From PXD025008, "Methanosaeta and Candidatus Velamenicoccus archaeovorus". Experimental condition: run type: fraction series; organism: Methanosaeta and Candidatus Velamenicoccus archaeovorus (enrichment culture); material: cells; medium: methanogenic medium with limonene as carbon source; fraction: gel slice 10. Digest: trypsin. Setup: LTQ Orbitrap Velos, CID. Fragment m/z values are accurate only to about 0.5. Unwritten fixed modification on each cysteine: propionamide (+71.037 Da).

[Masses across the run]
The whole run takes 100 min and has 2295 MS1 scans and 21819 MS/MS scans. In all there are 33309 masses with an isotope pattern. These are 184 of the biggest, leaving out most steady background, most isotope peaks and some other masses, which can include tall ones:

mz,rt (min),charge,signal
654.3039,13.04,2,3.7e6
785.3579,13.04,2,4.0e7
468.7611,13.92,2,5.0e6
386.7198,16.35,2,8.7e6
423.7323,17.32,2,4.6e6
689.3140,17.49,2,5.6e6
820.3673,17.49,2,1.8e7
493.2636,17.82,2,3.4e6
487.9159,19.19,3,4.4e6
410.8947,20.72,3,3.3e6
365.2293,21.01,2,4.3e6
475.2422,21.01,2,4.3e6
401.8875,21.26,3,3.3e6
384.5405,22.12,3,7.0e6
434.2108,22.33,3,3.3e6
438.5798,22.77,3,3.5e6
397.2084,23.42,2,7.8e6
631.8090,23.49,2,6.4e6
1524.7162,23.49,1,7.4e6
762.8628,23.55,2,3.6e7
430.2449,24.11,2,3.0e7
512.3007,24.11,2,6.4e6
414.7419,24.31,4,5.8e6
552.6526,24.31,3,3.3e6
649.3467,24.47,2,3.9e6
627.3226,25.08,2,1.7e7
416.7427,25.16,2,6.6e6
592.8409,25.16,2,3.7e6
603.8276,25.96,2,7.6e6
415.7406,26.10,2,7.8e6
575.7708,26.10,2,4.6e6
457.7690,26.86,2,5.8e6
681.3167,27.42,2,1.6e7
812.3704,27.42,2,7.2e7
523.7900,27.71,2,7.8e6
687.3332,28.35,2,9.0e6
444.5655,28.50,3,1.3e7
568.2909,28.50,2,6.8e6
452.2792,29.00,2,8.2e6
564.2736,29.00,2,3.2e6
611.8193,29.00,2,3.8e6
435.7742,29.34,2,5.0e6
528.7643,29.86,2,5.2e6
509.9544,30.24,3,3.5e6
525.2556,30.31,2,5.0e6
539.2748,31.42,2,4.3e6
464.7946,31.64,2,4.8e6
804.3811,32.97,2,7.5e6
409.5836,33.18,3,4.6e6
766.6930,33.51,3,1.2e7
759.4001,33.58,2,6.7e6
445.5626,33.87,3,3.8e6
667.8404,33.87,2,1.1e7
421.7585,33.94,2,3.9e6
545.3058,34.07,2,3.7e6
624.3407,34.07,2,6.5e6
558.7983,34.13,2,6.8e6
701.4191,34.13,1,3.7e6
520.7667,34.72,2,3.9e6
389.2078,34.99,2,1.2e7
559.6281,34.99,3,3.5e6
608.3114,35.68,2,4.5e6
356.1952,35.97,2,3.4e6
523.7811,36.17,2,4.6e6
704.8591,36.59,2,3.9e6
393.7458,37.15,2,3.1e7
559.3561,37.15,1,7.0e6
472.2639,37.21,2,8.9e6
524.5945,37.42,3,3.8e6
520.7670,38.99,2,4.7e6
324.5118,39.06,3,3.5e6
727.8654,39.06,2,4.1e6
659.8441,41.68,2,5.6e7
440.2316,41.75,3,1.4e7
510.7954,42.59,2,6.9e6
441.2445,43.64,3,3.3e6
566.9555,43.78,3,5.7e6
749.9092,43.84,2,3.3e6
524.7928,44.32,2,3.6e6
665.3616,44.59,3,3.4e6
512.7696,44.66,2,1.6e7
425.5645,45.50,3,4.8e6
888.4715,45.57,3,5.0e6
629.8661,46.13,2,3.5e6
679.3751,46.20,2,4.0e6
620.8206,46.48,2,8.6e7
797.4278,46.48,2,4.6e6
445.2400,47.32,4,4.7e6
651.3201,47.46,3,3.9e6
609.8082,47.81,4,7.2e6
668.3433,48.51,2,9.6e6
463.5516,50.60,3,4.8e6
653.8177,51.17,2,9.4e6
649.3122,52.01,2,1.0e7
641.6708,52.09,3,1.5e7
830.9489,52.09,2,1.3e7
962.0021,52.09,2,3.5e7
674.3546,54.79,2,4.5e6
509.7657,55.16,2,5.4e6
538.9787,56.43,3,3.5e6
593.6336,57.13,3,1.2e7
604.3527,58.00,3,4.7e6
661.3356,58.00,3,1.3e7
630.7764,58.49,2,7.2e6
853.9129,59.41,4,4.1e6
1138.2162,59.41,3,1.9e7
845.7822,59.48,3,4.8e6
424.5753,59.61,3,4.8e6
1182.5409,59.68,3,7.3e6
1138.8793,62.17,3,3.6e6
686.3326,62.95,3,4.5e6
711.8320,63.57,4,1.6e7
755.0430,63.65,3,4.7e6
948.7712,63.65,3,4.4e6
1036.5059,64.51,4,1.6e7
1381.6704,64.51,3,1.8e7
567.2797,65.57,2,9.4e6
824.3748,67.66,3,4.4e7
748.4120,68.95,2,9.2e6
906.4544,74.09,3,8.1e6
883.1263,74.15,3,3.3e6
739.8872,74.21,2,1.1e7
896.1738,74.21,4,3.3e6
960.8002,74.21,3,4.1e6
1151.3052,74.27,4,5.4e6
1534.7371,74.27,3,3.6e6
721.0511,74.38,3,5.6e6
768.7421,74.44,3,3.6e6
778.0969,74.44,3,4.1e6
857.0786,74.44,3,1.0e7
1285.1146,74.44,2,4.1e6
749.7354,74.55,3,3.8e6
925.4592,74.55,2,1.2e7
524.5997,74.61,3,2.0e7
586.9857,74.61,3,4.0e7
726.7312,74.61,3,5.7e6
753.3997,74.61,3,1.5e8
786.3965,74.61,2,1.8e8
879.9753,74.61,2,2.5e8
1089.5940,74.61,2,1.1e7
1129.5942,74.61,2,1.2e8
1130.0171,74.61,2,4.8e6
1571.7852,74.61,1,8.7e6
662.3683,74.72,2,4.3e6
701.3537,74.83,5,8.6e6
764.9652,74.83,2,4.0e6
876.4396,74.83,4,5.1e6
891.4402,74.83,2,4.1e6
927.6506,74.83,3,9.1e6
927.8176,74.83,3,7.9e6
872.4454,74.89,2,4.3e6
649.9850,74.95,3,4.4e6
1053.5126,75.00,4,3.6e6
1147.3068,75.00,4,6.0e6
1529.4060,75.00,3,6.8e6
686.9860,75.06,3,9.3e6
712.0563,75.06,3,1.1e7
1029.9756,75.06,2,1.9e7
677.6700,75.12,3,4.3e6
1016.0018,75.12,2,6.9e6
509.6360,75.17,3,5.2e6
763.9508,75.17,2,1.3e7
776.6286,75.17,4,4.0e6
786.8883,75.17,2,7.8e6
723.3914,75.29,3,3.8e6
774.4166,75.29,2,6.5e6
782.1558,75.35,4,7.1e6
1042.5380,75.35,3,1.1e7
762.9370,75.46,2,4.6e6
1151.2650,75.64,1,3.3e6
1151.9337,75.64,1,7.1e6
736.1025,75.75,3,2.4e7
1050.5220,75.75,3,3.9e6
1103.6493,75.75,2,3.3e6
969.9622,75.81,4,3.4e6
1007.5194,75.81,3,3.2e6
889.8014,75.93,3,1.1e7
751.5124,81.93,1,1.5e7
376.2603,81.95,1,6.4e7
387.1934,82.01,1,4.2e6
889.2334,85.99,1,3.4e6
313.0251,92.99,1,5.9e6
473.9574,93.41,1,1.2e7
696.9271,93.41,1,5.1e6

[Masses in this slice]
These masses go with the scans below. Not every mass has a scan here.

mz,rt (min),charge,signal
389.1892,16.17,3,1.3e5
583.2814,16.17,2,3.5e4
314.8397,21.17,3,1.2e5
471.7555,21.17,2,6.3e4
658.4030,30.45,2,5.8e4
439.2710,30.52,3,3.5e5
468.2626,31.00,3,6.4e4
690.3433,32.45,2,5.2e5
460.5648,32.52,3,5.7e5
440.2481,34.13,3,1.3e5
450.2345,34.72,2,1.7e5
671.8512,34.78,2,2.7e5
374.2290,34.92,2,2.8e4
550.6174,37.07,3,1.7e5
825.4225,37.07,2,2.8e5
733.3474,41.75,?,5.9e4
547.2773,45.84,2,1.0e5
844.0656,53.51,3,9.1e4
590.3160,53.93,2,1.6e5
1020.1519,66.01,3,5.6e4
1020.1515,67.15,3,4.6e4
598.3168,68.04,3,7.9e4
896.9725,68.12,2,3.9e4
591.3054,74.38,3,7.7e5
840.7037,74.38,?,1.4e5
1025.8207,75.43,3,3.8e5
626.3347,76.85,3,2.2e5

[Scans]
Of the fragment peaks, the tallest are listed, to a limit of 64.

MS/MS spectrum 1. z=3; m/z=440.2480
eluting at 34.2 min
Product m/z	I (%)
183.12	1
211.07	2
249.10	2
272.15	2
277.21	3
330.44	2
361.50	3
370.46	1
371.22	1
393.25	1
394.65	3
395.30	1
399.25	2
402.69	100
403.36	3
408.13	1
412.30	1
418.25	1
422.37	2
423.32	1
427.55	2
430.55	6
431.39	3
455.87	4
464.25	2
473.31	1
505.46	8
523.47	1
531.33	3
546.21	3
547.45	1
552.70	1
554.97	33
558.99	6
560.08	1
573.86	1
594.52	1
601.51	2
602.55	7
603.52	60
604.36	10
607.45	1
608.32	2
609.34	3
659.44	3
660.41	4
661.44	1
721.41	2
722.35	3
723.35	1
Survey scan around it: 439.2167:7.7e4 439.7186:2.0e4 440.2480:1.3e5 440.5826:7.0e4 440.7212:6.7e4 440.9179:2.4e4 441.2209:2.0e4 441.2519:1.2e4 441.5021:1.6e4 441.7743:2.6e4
Peak annotations: [(330.44, "b6++"), (402.69, "y11+++"), (403.36, "y3"), (455.87, "y8++"), (505.46, "y9++"), (531.33, "y5"), (554.97, "y10++"), (603.52, "y11++"), (659.44, "b6"), (660.41, "y6"), (661.44, "y6 13C")]
Candidates: {"IPVVLHEGAMPR": "99%"}

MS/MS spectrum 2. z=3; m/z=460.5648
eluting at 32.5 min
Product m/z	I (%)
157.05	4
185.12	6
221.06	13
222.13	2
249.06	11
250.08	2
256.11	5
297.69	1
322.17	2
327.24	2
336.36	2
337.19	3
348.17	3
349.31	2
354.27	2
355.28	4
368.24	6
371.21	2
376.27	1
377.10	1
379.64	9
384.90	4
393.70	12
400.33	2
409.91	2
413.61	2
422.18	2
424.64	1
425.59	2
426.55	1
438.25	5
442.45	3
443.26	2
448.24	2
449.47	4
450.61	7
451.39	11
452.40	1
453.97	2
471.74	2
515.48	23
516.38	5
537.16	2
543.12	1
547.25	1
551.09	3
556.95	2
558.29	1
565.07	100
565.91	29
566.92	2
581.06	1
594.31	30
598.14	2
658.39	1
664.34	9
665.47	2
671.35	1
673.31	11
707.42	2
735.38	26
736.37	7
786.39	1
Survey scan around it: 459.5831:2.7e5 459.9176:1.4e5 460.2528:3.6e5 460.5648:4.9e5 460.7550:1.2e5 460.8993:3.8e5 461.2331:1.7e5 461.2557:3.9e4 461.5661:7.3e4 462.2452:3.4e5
Peak annotations: [(337.19, "b6++"), (393.70, "b7++"), (438.25, "y4"), (594.31, "y6"), (673.31, "b6")]
Candidates: {"DKEGNEIGVFSGK": "90%"}

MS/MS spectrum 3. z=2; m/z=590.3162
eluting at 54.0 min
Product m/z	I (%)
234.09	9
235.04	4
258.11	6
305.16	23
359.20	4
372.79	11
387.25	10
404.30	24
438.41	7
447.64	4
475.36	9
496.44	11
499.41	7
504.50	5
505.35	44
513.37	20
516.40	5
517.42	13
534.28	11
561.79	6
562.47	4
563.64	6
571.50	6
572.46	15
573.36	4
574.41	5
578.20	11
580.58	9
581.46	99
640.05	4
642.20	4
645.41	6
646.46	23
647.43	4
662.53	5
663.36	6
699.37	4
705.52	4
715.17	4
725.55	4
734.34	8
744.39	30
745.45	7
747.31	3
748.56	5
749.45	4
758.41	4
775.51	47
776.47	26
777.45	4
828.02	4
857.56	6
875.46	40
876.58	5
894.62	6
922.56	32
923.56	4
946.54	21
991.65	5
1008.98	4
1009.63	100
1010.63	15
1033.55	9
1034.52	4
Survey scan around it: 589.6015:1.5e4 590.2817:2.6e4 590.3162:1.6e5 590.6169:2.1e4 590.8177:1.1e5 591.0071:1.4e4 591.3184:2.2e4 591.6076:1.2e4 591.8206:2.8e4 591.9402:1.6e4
Peak annotations: [(234.09, "y2"), (258.11, "b3"), (305.16, "y3"), (387.25, "b4-H2O or y4-NH3"), (404.30, "y4"), (496.44, "y9-H2O++"), (499.41, "y5-H2O"), (505.35, "y9++"), (517.42, "y5"), (534.28, "b5"), (581.46, "precursor-H2O++"), (645.41, "b6-H2O"), (646.46, "y6"), (647.43, "y6 13C"), (663.36, "b6"), (775.51, "y7"), (776.47, "b7"), (777.45, "b7 13C"), (857.56, "b8-H2O"), (875.46, "b8"), (876.58, "b8 13C"), (922.56, "y8"), (923.56, "y8 13C"), (946.54, "b9"), (991.65, "y9-H2O"), (1009.63, "y9"), (1010.63, "y9 13C"), (1033.55, "b10"), (1034.52, "b10 13C")]
Candidates: {"GISFEEIVASK": "99%"}

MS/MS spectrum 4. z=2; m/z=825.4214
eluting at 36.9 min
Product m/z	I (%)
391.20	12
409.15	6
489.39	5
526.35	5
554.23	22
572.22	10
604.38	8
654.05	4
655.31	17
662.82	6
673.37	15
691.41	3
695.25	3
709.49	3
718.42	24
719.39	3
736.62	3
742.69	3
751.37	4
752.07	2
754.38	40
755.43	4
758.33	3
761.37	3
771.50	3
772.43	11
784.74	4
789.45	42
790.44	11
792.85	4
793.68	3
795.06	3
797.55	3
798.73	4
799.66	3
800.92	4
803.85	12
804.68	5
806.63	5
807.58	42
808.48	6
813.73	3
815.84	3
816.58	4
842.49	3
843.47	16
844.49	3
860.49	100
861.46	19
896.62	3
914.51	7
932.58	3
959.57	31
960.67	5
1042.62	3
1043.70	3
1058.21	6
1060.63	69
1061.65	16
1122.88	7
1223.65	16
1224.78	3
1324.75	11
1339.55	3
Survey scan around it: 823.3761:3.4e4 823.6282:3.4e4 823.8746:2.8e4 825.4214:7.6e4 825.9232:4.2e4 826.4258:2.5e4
Peak annotations: [(489.39, "y4"), (572.22, "b5-H2O"), (604.38, "y5"), (673.37, "b6-H2O"), (691.41, "b6"), (718.42, "y6"), (719.39, "y6 13C"), (771.50, "y7-H2O"), (772.43, "b7-H2O or y7-NH3"), (789.45, "y7"), (790.44, "b7"), (816.58, "precursor-H2O++"), (842.49, "y8-H2O"), (843.47, "b8-H2O or y8-NH3"), (860.49, "y8"), (914.51, "b9-H2O"), (932.58, "b9"), (959.57, "y9"), (960.67, "y9 13C"), (1042.62, "y10-H2O"), (1060.63, "y10"), (1061.65, "y10 13C"), (1223.65, "y11"), (1224.78, "y11 13C"), (1324.75, "y12")]
Candidates: {"EPVTYTVAANDTLQK": "99%"}

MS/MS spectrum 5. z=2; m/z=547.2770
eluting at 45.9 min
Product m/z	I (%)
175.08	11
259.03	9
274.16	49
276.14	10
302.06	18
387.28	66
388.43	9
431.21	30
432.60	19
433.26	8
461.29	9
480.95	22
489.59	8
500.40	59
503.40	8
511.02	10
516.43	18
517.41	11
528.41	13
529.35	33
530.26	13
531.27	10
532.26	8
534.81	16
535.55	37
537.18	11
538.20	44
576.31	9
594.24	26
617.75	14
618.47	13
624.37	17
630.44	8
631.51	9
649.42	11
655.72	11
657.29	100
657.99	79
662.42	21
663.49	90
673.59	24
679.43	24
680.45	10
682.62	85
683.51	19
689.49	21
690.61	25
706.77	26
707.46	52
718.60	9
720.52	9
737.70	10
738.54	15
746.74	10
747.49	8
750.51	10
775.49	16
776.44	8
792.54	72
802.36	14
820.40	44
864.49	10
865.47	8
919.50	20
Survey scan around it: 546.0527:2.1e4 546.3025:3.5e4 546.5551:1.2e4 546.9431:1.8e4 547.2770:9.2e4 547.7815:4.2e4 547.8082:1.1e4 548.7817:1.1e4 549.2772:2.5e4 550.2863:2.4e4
Peak annotations: [(175.08, "y1"), (274.16, "a3 or y2"), (302.06, "b3"), (387.28, "y3"), (388.43, "y3 13C"), (431.21, "b4"), (461.29, "y7++"), (489.59, "y8++"), (500.40, "y4"), (538.20, "precursor-H2O++"), (576.31, "b5-H2O"), (594.24, "b5"), (663.49, "y5"), (707.46, "b6"), (775.49, "y6-NH3"), (776.44, "y6-NH3 13C"), (792.54, "y6"), (802.36, "b7-H2O"), (820.40, "b7"), (919.50, "b8")]
Candidates: {"DGEEYLIVR": "99%"}

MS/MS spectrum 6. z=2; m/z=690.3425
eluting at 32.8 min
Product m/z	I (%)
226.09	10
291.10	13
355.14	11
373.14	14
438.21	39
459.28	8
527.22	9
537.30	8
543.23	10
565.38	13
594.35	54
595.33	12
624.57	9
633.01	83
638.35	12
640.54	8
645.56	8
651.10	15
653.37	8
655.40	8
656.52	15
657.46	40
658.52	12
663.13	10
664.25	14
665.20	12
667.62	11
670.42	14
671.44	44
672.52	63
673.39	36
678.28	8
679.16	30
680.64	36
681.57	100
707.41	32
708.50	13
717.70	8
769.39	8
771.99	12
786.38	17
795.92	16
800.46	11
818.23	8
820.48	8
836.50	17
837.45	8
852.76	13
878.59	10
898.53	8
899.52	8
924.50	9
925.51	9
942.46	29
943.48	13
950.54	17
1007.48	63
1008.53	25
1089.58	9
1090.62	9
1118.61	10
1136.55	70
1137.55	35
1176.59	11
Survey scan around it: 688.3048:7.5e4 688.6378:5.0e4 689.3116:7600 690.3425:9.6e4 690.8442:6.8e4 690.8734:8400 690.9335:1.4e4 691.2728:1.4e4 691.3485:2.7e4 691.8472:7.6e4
Peak annotations: [(226.09, "b2-H2O"), (291.10, "y3"), (355.14, "b3-H2O"), (373.14, "b3"), (438.21, "y4"), (527.22, "b5-NH3"), (537.30, "y5"), (594.35, "y6"), (595.33, "y6 13C"), (633.01, "y12++"), (681.57, "precursor-H2O++"), (707.41, "y7"), (708.50, "y7 13C"), (769.39, "b7-NH3"), (786.38, "b7"), (836.50, "y8"), (837.45, "y8 13C"), (924.50, "b9-H2O"), (942.46, "b9"), (943.48, "b9 13C"), (950.54, "y9"), (1007.48, "y10"), (1008.53, "y10 13C"), (1089.58, "b10"), (1136.55, "y11"), (1137.55, "y11 13C"), (1176.59, "b11")]
Candidates: {"DKEGNEIGVFSGK": "99%"}

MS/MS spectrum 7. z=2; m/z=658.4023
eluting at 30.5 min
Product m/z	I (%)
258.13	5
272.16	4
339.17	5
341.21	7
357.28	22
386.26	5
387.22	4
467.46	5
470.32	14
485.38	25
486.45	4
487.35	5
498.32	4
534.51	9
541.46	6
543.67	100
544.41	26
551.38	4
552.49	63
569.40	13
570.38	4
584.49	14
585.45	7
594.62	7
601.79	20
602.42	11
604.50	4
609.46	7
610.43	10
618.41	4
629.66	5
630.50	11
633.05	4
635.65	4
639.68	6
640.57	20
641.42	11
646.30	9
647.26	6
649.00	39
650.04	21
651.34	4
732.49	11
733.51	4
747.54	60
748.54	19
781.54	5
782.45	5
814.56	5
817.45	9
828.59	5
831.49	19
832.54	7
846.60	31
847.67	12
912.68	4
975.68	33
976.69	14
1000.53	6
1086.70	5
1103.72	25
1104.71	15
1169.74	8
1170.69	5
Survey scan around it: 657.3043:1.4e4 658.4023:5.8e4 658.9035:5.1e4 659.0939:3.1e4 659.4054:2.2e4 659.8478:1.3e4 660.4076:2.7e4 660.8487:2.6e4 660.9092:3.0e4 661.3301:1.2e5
Peak annotations: [(341.21, "b3"), (357.28, "y3"), (467.46, "y4-H2O"), (470.32, "b4"), (485.38, "y4"), (486.45, "y4 13C"), (541.46, "a5"), (543.67, "y9-H2O++"), (551.38, "b5-H2O"), (552.49, "y9++"), (569.40, "b5"), (570.38, "b5 13C"), (584.49, "y5"), (649.00, "precursor-H2O++"), (732.49, "b6"), (733.51, "b6 13C"), (747.54, "y6"), (748.54, "y6 13C"), (814.56, "b7-NH3"), (828.59, "y7-H2O"), (831.49, "b7"), (832.54, "b7 13C"), (846.60, "y7"), (847.67, "y7 13C"), (975.68, "y8"), (976.69, "y8 13C"), (1086.70, "y9-NH3"), (1103.72, "y9"), (1104.71, "y9 13C"), (1169.74, "b10"), (1170.69, "b10 13C")]
Candidates: {"LVQEVYVKPIK": "99%"}

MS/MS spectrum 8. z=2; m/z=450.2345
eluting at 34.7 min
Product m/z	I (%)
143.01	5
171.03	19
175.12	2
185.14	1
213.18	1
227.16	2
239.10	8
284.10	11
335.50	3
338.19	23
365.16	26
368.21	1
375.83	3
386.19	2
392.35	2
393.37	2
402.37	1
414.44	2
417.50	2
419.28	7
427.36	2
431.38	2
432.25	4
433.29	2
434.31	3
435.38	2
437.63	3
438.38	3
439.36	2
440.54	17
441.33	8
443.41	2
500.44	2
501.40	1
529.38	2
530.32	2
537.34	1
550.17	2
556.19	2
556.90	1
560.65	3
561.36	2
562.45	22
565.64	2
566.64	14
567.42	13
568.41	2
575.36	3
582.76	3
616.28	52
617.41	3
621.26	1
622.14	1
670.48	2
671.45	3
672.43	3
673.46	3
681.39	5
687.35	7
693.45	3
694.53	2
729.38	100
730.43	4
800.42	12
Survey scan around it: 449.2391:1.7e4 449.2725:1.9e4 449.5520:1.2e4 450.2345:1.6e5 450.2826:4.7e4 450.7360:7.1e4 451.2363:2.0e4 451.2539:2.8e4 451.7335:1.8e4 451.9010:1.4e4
Peak annotations: [(171.03, "b2"), (284.10, "b3"), (338.19, "y2"), (365.16, "y5++"), (419.28, "a4"), (562.45, "b5"), (616.28, "y4"), (617.41, "y4 13C"), (729.38, "y5"), (730.43, "y5 13C"), (800.42, "y6")]
Candidates: {"VALYDYR": "98%"}

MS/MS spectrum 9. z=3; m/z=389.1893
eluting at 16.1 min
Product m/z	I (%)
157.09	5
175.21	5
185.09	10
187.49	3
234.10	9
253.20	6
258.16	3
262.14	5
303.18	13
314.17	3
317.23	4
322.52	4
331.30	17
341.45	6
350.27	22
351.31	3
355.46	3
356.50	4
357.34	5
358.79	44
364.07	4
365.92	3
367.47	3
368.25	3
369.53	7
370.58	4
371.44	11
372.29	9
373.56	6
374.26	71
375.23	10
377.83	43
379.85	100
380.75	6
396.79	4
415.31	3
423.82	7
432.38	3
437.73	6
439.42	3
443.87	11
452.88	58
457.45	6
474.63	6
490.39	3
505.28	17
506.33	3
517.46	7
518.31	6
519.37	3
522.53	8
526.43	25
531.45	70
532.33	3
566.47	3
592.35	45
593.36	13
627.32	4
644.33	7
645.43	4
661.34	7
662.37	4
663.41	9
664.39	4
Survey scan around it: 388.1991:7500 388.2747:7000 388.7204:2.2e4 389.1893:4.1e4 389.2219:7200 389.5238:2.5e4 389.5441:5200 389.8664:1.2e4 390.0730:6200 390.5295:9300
Peak annotations: [(175.21, "y1"), (234.10, "a2"), (262.14, "b2"), (303.18, "y2"), (331.30, "b5++"), (374.26, "y3"), (375.23, "y3 13C"), (443.87, "y7-H2O++"), (452.88, "y7++"), (505.28, "y4"), (506.33, "y4 13C"), (526.43, "y8++"), (661.34, "b5"), (662.37, "b5 13C")]
Candidates: {"NFRNEMAQR": "99%"}

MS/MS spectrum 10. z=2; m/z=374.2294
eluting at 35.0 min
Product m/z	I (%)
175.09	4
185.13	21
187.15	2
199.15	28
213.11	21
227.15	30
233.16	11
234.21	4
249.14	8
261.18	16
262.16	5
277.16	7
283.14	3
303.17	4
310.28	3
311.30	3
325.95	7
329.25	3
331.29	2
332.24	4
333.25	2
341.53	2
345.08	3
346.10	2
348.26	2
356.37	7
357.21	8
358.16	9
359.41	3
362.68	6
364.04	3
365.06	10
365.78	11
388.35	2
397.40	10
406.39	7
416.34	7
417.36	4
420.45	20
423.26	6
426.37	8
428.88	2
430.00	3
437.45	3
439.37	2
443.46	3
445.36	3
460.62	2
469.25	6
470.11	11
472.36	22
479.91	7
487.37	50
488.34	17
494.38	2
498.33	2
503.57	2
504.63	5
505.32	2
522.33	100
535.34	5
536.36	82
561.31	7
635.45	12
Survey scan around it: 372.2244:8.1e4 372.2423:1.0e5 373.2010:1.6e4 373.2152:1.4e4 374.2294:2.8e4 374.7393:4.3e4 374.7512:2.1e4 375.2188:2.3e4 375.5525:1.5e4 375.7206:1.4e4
Peak annotations: [(175.09, "y1"), (233.16, "a2"), (261.18, "b2"), (303.17, "y3"), (332.24, "b3"), (416.34, "y4"), (445.36, "b4"), (487.37, "y5"), (488.34, "y5 13C"), (498.33, "b5-H2O")]
Candidates: {"FLALAGR": "90%"}

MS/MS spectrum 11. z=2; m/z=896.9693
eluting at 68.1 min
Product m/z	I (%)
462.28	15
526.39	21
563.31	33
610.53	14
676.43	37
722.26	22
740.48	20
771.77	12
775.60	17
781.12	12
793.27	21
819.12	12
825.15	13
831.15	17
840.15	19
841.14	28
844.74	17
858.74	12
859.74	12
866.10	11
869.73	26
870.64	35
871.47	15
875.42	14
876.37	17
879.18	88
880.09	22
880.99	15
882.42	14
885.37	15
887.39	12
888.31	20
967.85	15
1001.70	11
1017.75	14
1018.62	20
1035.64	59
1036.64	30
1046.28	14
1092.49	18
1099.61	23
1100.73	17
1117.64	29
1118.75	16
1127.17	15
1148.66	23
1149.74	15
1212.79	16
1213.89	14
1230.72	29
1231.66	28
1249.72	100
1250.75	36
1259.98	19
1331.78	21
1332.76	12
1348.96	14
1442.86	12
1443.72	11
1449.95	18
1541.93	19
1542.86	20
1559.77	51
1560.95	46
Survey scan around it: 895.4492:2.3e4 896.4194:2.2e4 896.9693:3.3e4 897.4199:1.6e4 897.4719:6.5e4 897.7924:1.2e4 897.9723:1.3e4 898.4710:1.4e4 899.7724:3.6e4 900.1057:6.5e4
Peak annotations: [(462.28, "y4"), (526.39, "b5-H2O"), (563.31, "y5"), (676.43, "y6"), (740.48, "b7-H2O"), (775.60, "y7"), (840.15, "y15++"), (887.39, "b8"), (888.31, "precursor-H2O++"), (1018.62, "b9"), (1035.64, "y9"), (1036.64, "y9 13C"), (1099.61, "b10-H2O"), (1100.73, "b10-H2O 13C"), (1117.64, "b10"), (1118.75, "b10 13C"), (1148.66, "y10"), (1149.74, "y10 13C"), (1230.72, "b11"), (1249.72, "y11"), (1250.75, "y11 13C"), (1331.78, "b12 or y12-NH3"), (1442.86, "b13-H2O"), (1449.95, "y13"), (1541.93, "b14-H2O"), (1542.86, "b14-NH3"), (1559.77, "b14"), (1560.95, "b14 13C")]
Candidates: {"NTQTVTIEMVLTEVKS": "99%"}

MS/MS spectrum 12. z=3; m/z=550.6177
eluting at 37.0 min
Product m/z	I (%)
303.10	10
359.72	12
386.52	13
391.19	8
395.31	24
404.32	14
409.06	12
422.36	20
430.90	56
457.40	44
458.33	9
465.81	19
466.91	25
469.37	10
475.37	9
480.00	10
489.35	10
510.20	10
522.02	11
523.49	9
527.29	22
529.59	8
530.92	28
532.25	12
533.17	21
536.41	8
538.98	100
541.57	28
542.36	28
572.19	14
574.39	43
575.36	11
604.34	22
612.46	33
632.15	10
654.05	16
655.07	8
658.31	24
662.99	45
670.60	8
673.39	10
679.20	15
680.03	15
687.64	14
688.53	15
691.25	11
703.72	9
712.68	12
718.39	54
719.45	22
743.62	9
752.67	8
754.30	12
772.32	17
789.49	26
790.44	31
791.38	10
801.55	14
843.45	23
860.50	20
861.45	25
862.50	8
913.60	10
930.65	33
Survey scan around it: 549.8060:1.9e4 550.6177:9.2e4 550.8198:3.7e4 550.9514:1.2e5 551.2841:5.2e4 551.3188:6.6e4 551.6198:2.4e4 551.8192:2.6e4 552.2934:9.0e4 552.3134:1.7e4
Same neutral mass as scan 4, in a different charge state and at about the same time. Recurring here: scan 4's b7, y4, y5, y6, y7 and y8.
Peak annotations: [(395.31, "y7++"), (430.90, "y8++"), (466.91, "b9++"), (489.35, "y4"), (530.92, "y10++"), (604.34, "y5"), (612.46, "y11++"), (662.99, "y12++"), (673.39, "b6-H2O"), (688.53, "b13++"), (712.68, "y13++"), (718.39, "y6"), (719.45, "y6 13C"), (789.49, "y7"), (790.44, "b7"), (791.38, "b7 13C"), (843.45, "b8-H2O or y8-NH3"), (860.50, "y8"), (861.45, "b8"), (862.50, "b8 13C")]
Candidates: {"EPVTYTVAANDTLQK": "99%"}

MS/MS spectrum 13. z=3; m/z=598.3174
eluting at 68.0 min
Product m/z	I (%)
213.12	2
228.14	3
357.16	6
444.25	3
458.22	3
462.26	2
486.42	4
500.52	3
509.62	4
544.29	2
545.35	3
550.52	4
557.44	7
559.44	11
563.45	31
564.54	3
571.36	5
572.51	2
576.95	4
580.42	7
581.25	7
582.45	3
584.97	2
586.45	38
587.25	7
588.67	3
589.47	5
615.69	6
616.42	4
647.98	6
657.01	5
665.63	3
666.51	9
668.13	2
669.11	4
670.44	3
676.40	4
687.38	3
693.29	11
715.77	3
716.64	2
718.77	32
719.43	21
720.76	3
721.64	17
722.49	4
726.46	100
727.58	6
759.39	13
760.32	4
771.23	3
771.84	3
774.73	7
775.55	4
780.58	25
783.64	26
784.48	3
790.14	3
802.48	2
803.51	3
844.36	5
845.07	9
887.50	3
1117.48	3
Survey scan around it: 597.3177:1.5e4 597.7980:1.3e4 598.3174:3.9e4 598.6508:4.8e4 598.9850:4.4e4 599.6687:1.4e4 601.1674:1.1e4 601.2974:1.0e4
Same neutral mass as scan 11, at another charge and at about the same time. Recurring here: that scan's b8, b10, y4, y5 and y6.
Peak annotations: [(462.26, "y4"), (544.29, "b5"), (545.35, "y5-H2O"), (559.44, "b10++"), (563.45, "y5"), (564.54, "y5 13C"), (666.51, "b12++"), (676.40, "y6"), (780.58, "b14++ or y14-H2O++"), (887.50, "b8"), (1117.48, "b10")]
Candidates: {"NTQTVTIEMVLTEVKS": "90%"}

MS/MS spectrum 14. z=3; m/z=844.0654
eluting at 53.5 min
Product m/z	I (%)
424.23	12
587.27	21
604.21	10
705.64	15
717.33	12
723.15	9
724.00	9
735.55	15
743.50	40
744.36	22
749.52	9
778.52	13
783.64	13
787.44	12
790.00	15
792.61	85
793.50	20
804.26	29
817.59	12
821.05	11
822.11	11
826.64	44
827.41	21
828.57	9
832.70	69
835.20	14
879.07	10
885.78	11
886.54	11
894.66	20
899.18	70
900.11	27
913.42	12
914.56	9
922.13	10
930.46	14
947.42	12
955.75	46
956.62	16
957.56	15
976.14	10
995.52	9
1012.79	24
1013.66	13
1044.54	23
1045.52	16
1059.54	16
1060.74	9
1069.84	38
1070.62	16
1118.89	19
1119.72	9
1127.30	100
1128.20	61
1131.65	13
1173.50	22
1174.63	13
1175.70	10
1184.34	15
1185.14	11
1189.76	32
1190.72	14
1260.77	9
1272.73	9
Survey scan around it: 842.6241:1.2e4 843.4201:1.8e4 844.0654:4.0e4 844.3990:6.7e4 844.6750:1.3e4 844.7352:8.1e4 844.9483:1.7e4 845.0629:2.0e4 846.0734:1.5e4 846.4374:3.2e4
Peak annotations: [(424.23, "y4"), (587.27, "y5 or y11++"), (604.21, "b5-NH3"), (705.64, "y13++"), (717.33, "b6-NH3"), (743.50, "y7"), (744.36, "y7 13C"), (778.52, "b14-H2O++"), (787.44, "b14++"), (792.61, "y15++"), (894.66, "b16++"), (899.18, "y17++"), (930.46, "b8-NH3"), (947.42, "b8"), (955.75, "y18++"), (1012.79, "y19++"), (1044.54, "y10"), (1045.52, "y10 13C"), (1069.84, "y20++"), (1127.30, "y21++"), (1173.50, "y11"), (1174.63, "y11 13C"), (1184.34, "y22++"), (1272.73, "y12")]
Candidates: {"YNDNNLNVSSHVESLTGVYGGYK": "99%"}

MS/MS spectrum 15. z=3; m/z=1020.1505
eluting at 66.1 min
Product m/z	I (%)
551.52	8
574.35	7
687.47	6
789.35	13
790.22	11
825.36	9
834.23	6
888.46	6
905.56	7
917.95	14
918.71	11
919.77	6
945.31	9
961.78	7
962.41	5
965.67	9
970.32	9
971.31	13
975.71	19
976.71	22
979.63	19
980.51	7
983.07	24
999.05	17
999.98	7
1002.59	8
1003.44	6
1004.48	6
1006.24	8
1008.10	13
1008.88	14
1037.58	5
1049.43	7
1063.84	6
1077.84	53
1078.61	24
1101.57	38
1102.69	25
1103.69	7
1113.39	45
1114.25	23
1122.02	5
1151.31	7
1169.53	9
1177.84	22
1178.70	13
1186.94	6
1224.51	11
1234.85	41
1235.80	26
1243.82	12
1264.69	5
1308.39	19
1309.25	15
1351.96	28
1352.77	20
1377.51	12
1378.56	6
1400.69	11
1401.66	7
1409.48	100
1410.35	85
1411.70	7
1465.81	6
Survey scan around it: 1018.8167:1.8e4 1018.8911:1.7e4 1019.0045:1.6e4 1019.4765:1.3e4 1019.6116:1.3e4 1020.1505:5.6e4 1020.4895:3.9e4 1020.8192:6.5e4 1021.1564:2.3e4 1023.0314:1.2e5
Peak annotations: [(551.52, "y11++"), (574.35, "y6"), (687.47, "y7"), (789.35, "y15++"), (888.46, "b8-NH3"), (905.56, "b8"), (917.95, "y17++"), (945.31, "b9-NH3"), (962.41, "b9"), (975.71, "y18++"), (979.63, "b17++"), (1077.84, "y20++"), (1101.57, "y11"), (1102.69, "y11 13C"), (1113.39, "y21++"), (1177.84, "y22++ or b21-H2O++"), (1224.51, "b11"), (1234.85, "y23++"), (1264.69, "y12"), (1308.39, "y24++"), (1351.96, "y25++"), (1409.48, "y26++")]
Candidates: {"IQDSFNEAGFDWAGQKYPAM(ox)VLPGMAAK": "90%", "IQDSFNEAGFDWAGQKYPAMVLPGM(ox)AAK": "5%"}
The peaks do not settle the modification site.

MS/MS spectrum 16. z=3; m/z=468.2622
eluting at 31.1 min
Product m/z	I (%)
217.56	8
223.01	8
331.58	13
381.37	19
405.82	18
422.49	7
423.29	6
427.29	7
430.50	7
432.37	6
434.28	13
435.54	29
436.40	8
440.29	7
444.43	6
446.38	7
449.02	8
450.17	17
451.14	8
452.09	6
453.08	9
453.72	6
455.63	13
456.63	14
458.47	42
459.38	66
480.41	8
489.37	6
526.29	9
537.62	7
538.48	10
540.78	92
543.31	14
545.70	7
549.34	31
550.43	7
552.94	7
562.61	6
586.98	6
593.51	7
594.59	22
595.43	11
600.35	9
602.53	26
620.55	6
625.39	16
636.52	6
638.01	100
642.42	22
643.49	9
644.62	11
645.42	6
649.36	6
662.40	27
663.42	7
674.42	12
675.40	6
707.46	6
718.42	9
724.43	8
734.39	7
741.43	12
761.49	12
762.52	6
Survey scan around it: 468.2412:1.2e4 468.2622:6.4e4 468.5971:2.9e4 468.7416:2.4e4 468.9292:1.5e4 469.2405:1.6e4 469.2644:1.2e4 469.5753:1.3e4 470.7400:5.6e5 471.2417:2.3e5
Peak annotations: [(381.37, "y6++"), (434.28, "y3"), (480.41, "y8++"), (526.29, "b5-NH3"), (543.31, "b5"), (549.34, "y4"), (550.43, "y4 13C"), (602.53, "y10++"), (638.01, "y11++"), (642.42, "b6"), (643.49, "b6 13C"), (662.40, "y5"), (663.42, "y5 13C"), (741.43, "b7"), (761.49, "y6"), (762.52, "y6 13C")]
Candidates: {"KAEDVVVLDMRK": "99%"}

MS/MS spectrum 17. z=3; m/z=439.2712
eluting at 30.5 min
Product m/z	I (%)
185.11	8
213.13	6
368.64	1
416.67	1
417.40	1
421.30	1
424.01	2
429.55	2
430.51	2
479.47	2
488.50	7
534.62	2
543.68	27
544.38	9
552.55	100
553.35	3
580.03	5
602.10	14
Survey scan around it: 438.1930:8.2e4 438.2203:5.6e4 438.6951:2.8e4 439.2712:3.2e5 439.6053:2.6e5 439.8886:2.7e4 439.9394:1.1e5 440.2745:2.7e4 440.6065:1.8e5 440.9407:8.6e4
Peak annotations: [(185.11, "a2"), (213.13, "b2"), (424.01, "y7++"), (488.50, "y8++"), (543.68, "y9-H2O++ or y9-NH3++"), (552.55, "y9++"), (602.10, "y10++")]
Candidates: {"LVQEVYVKPIK": "90%"}

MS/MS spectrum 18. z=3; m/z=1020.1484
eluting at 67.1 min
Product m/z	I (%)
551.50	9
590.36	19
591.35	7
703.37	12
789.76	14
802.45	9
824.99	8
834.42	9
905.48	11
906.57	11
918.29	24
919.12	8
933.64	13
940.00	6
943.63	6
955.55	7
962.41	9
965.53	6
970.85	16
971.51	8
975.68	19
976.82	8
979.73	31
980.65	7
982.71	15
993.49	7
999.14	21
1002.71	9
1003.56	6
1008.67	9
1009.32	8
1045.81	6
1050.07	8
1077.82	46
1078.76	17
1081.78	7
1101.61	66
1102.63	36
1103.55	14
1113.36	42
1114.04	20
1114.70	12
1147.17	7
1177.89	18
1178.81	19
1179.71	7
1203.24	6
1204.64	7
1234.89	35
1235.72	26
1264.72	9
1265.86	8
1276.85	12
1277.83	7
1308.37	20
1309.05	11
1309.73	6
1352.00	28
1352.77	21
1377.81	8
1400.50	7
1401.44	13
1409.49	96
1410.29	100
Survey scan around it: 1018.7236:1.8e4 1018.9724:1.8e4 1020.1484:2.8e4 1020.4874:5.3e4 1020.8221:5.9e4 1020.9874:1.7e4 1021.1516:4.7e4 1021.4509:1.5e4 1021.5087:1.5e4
Same precursor as scan 15. A modification may sit on another residue here, which would move the fragments between the two sites. Shared peaks include that scan's y17++, y18++, y20++, y21++, y23++, y24++, y25++ and y26++.
Peak annotations: [(551.50, "y11++"), (590.36, "y6"), (703.37, "y7"), (789.76, "y15++"), (802.45, "y8"), (824.99, "y16++ or b15-H2O++"), (834.42, "b7"), (905.48, "b8"), (918.29, "y17++"), (933.64, "y9"), (940.00, "y26+++"), (962.41, "b9"), (975.68, "y18++"), (979.73, "b17++"), (982.71, "y27+++"), (1077.82, "y20++"), (1101.61, "y11"), (1102.63, "y11 13C"), (1113.36, "y21++"), (1177.89, "y22++"), (1178.81, "b21++"), (1234.89, "y23++"), (1264.72, "y12"), (1265.86, "y12 13C"), (1308.37, "y24++"), (1352.00, "y25++"), (1409.49, "y26++")]
Candidates: {"IQDSFNEAGFDWAGQKYPAMVLPGM(ox)AAK": "98%"}

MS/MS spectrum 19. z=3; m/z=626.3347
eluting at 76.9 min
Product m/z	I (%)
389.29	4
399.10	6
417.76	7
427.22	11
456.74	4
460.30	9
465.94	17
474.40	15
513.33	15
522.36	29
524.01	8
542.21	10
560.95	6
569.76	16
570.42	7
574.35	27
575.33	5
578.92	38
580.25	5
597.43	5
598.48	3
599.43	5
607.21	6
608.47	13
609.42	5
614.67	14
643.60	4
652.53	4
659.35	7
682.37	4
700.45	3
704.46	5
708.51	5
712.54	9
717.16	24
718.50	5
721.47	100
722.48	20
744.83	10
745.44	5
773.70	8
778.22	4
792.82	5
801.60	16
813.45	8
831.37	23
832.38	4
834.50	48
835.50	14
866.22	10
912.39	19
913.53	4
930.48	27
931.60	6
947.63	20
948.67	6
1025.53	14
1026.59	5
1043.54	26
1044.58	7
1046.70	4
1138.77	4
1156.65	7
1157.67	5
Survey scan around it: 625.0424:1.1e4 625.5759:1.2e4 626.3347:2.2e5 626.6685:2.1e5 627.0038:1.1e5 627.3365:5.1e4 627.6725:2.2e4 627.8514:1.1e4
Peak annotations: [(389.29, "y3"), (417.76, "y7++"), (427.22, "b4-H2O"), (456.74, "b9-H2O++"), (460.30, "y4"), (465.94, "b9++"), (474.40, "y8++"), (513.33, "b10-H2O++"), (522.36, "b10++"), (524.01, "y9++"), (542.21, "b5-H2O"), (574.35, "y5"), (575.33, "y5 13C"), (578.92, "b11++"), (652.53, "b12++"), (659.35, "y12++"), (717.16, "y13++"), (721.47, "y6"), (722.48, "y6 13C"), (744.83, "b14++"), (773.70, "y14++"), (801.60, "b15++"), (831.37, "b8"), (832.38, "b8 13C"), (834.50, "y7"), (835.50, "y7 13C"), (866.22, "b16++ or y16-NH3++"), (930.48, "b9"), (931.60, "b9 13C"), (947.63, "y8"), (948.67, "y8 13C"), (1025.53, "b10-H2O"), (1026.59, "b10-H2O 13C"), (1043.54, "b10"), (1044.58, "b10 13C"), (1046.70, "y9"), (1156.65, "b11"), (1157.67, "b11 13C")]
Candidates: {"ESDLDSAIVLIFNAIEK": "99%"}

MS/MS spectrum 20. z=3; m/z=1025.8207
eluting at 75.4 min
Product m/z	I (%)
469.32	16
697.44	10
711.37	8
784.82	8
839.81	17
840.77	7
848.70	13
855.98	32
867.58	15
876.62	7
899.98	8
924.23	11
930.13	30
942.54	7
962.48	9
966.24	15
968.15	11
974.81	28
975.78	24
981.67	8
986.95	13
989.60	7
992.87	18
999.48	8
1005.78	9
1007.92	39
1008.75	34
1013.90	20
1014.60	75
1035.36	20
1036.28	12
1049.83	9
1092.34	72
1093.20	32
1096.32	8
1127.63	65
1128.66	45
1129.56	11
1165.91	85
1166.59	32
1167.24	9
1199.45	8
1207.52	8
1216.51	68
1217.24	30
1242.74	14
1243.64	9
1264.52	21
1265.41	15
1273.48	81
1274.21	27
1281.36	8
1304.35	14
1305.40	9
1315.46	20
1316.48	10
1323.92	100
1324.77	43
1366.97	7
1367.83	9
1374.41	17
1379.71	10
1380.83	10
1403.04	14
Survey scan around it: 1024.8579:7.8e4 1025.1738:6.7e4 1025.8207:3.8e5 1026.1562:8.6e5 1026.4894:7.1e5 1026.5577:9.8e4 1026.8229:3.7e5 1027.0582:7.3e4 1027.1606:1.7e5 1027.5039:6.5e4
Peak annotations: [(469.32, "y3"), (697.44, "y5"), (784.82, "y13++"), (848.70, "y14++"), (867.58, "y7"), (930.13, "y15++"), (986.95, "y16++ or y26-H2O+++"), (989.60, "b10-H2O"), (1014.60, "b19-H2O++"), (1035.36, "y17++"), (1092.34, "y18++"), (1127.63, "y9"), (1128.66, "y9 13C"), (1165.91, "y19++"), (1216.51, "y20++"), (1242.74, "y10"), (1243.64, "y10 13C"), (1273.48, "y21++"), (1304.35, "b24++"), (1323.92, "y22++"), (1374.41, "y23++"), (1379.71, "y11"), (1380.83, "b13"), (1403.04, "y24++")]
Candidates: {"VGDGTTNTFNPLYQSTHDPYGLLDFFR": "99%"}

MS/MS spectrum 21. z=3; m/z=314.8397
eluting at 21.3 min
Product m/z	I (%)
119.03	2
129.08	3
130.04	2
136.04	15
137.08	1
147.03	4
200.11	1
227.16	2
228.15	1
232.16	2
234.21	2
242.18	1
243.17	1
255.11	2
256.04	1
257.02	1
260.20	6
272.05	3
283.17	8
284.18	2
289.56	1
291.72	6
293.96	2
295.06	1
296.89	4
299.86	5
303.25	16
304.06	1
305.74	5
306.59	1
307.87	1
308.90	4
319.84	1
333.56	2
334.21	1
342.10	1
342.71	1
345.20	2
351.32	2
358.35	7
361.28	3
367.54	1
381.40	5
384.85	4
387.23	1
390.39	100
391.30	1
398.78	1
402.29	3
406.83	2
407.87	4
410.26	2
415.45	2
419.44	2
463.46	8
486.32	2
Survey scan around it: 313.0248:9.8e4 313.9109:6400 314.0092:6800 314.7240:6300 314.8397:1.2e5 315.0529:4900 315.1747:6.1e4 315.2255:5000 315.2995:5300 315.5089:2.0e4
Peak annotations: [(129.08, "y1-H2O"), (136.04, "Y immonium"), (147.03, "y1"), (260.20, "y2"), (291.72, "b4++"), (361.28, "y3"), (390.39, "y6++")]
Candidates: {"YFRDTLK": "99%"}

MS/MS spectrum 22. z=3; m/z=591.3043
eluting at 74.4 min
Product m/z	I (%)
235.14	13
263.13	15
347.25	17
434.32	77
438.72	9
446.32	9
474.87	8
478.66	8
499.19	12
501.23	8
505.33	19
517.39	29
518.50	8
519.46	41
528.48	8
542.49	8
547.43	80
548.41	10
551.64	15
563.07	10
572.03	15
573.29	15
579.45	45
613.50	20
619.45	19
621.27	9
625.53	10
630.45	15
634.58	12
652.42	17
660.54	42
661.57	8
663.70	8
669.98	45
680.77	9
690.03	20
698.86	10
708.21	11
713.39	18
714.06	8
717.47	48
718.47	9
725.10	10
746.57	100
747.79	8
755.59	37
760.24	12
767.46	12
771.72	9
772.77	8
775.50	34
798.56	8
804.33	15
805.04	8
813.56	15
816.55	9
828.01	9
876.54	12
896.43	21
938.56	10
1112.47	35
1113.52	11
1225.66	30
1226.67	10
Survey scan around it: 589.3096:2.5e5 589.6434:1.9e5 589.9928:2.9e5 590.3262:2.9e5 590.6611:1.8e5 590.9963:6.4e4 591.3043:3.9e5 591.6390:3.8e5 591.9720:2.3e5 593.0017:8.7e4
Peak annotations: [(235.14, "a2"), (263.13, "b2"), (347.25, "y3"), (434.32, "y4"), (438.72, "y8++"), (499.19, "b8++"), (505.33, "b4"), (547.43, "y5"), (548.41, "y5 13C"), (613.50, "b10++"), (625.53, "y11-H2O++"), (634.58, "y11++"), (652.42, "b5"), (660.54, "y6"), (661.57, "y6 13C"), (669.98, "b11++"), (690.03, "y12-H2O++"), (698.86, "y12++"), (713.39, "b12++"), (746.57, "y13-H2O++"), (755.59, "y13++"), (767.46, "b6"), (775.50, "y7"), (813.56, "b14++"), (828.01, "y14-H2O++"), (876.54, "y8"), (896.43, "b7"), (1112.47, "b9"), (1113.52, "b9 13C"), (1225.66, "b10"), (1226.67, "b10 13C")]
Candidates: {"VYLEFDETDLLSSIK": "99%"}

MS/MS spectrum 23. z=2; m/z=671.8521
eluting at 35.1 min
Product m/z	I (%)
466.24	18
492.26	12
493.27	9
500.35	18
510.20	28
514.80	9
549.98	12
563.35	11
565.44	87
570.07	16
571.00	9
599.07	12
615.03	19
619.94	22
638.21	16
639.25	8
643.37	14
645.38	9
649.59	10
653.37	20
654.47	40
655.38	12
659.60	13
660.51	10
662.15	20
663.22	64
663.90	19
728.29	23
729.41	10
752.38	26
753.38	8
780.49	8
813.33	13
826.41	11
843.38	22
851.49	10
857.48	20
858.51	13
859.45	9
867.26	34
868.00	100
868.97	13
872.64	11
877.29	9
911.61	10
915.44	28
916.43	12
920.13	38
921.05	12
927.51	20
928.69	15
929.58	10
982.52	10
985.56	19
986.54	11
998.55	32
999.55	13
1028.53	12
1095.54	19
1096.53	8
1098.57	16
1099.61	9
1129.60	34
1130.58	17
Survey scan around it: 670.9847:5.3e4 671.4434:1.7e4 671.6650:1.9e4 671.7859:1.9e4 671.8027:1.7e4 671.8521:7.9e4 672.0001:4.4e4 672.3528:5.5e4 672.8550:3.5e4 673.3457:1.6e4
Peak annotations: [(492.26, "y4"), (563.35, "y5"), (565.44, "y10++"), (615.03, "y11++"), (663.22, "precursor-H2O++"), (780.49, "b7"), (813.33, "y7"), (851.49, "b8"), (927.51, "y8"), (928.69, "y8 13C"), (982.52, "b9"), (998.55, "y9"), (999.55, "y9 13C"), (1095.54, "b10"), (1096.53, "b10 13C"), (1129.60, "y10"), (1130.58, "y10 13C")]
Candidates: {"NVMANHLAMITK": "99%"}

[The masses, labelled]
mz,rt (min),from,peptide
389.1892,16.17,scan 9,NFRNEMAQR
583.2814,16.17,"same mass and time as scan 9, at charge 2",NFRNEMAQR
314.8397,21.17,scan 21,YFRDTLK
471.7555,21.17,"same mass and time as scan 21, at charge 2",YFRDTLK
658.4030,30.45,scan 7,LVQEVYVKPIK
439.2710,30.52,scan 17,LVQEVYVKPIK
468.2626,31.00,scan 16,KAEDVVVLDMRK
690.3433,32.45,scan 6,DKEGNEIGVFSGK
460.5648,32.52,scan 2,DKEGNEIGVFSGK
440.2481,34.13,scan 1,IPVVLHEGAMPR
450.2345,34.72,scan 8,VALYDYR
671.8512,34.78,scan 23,NVMANHLAMITK
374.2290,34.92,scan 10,FLALAGR
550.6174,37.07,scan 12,EPVTYTVAANDTLQK
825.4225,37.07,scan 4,EPVTYTVAANDTLQK
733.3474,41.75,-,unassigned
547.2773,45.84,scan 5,DGEEYLIVR
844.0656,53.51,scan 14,YNDNNLNVSSHVESLTGVYGGYK
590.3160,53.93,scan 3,GISFEEIVASK
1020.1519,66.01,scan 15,IQDSFNEAGFDWAGQKYPAM(ox)VLPGMAAK (site uncertain)
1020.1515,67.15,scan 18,IQDSFNEAGFDWAGQKYPAMVLPGM(ox)AAK
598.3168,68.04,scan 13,NTQTVTIEMVLTEVKS
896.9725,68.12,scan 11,NTQTVTIEMVLTEVKS
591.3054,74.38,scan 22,VYLEFDETDLLSSIK
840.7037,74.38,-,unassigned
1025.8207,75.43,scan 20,VGDGTTNTFNPLYQSTHDPYGLLDFFR
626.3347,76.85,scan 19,ESDLDSAIVLIFNAIEK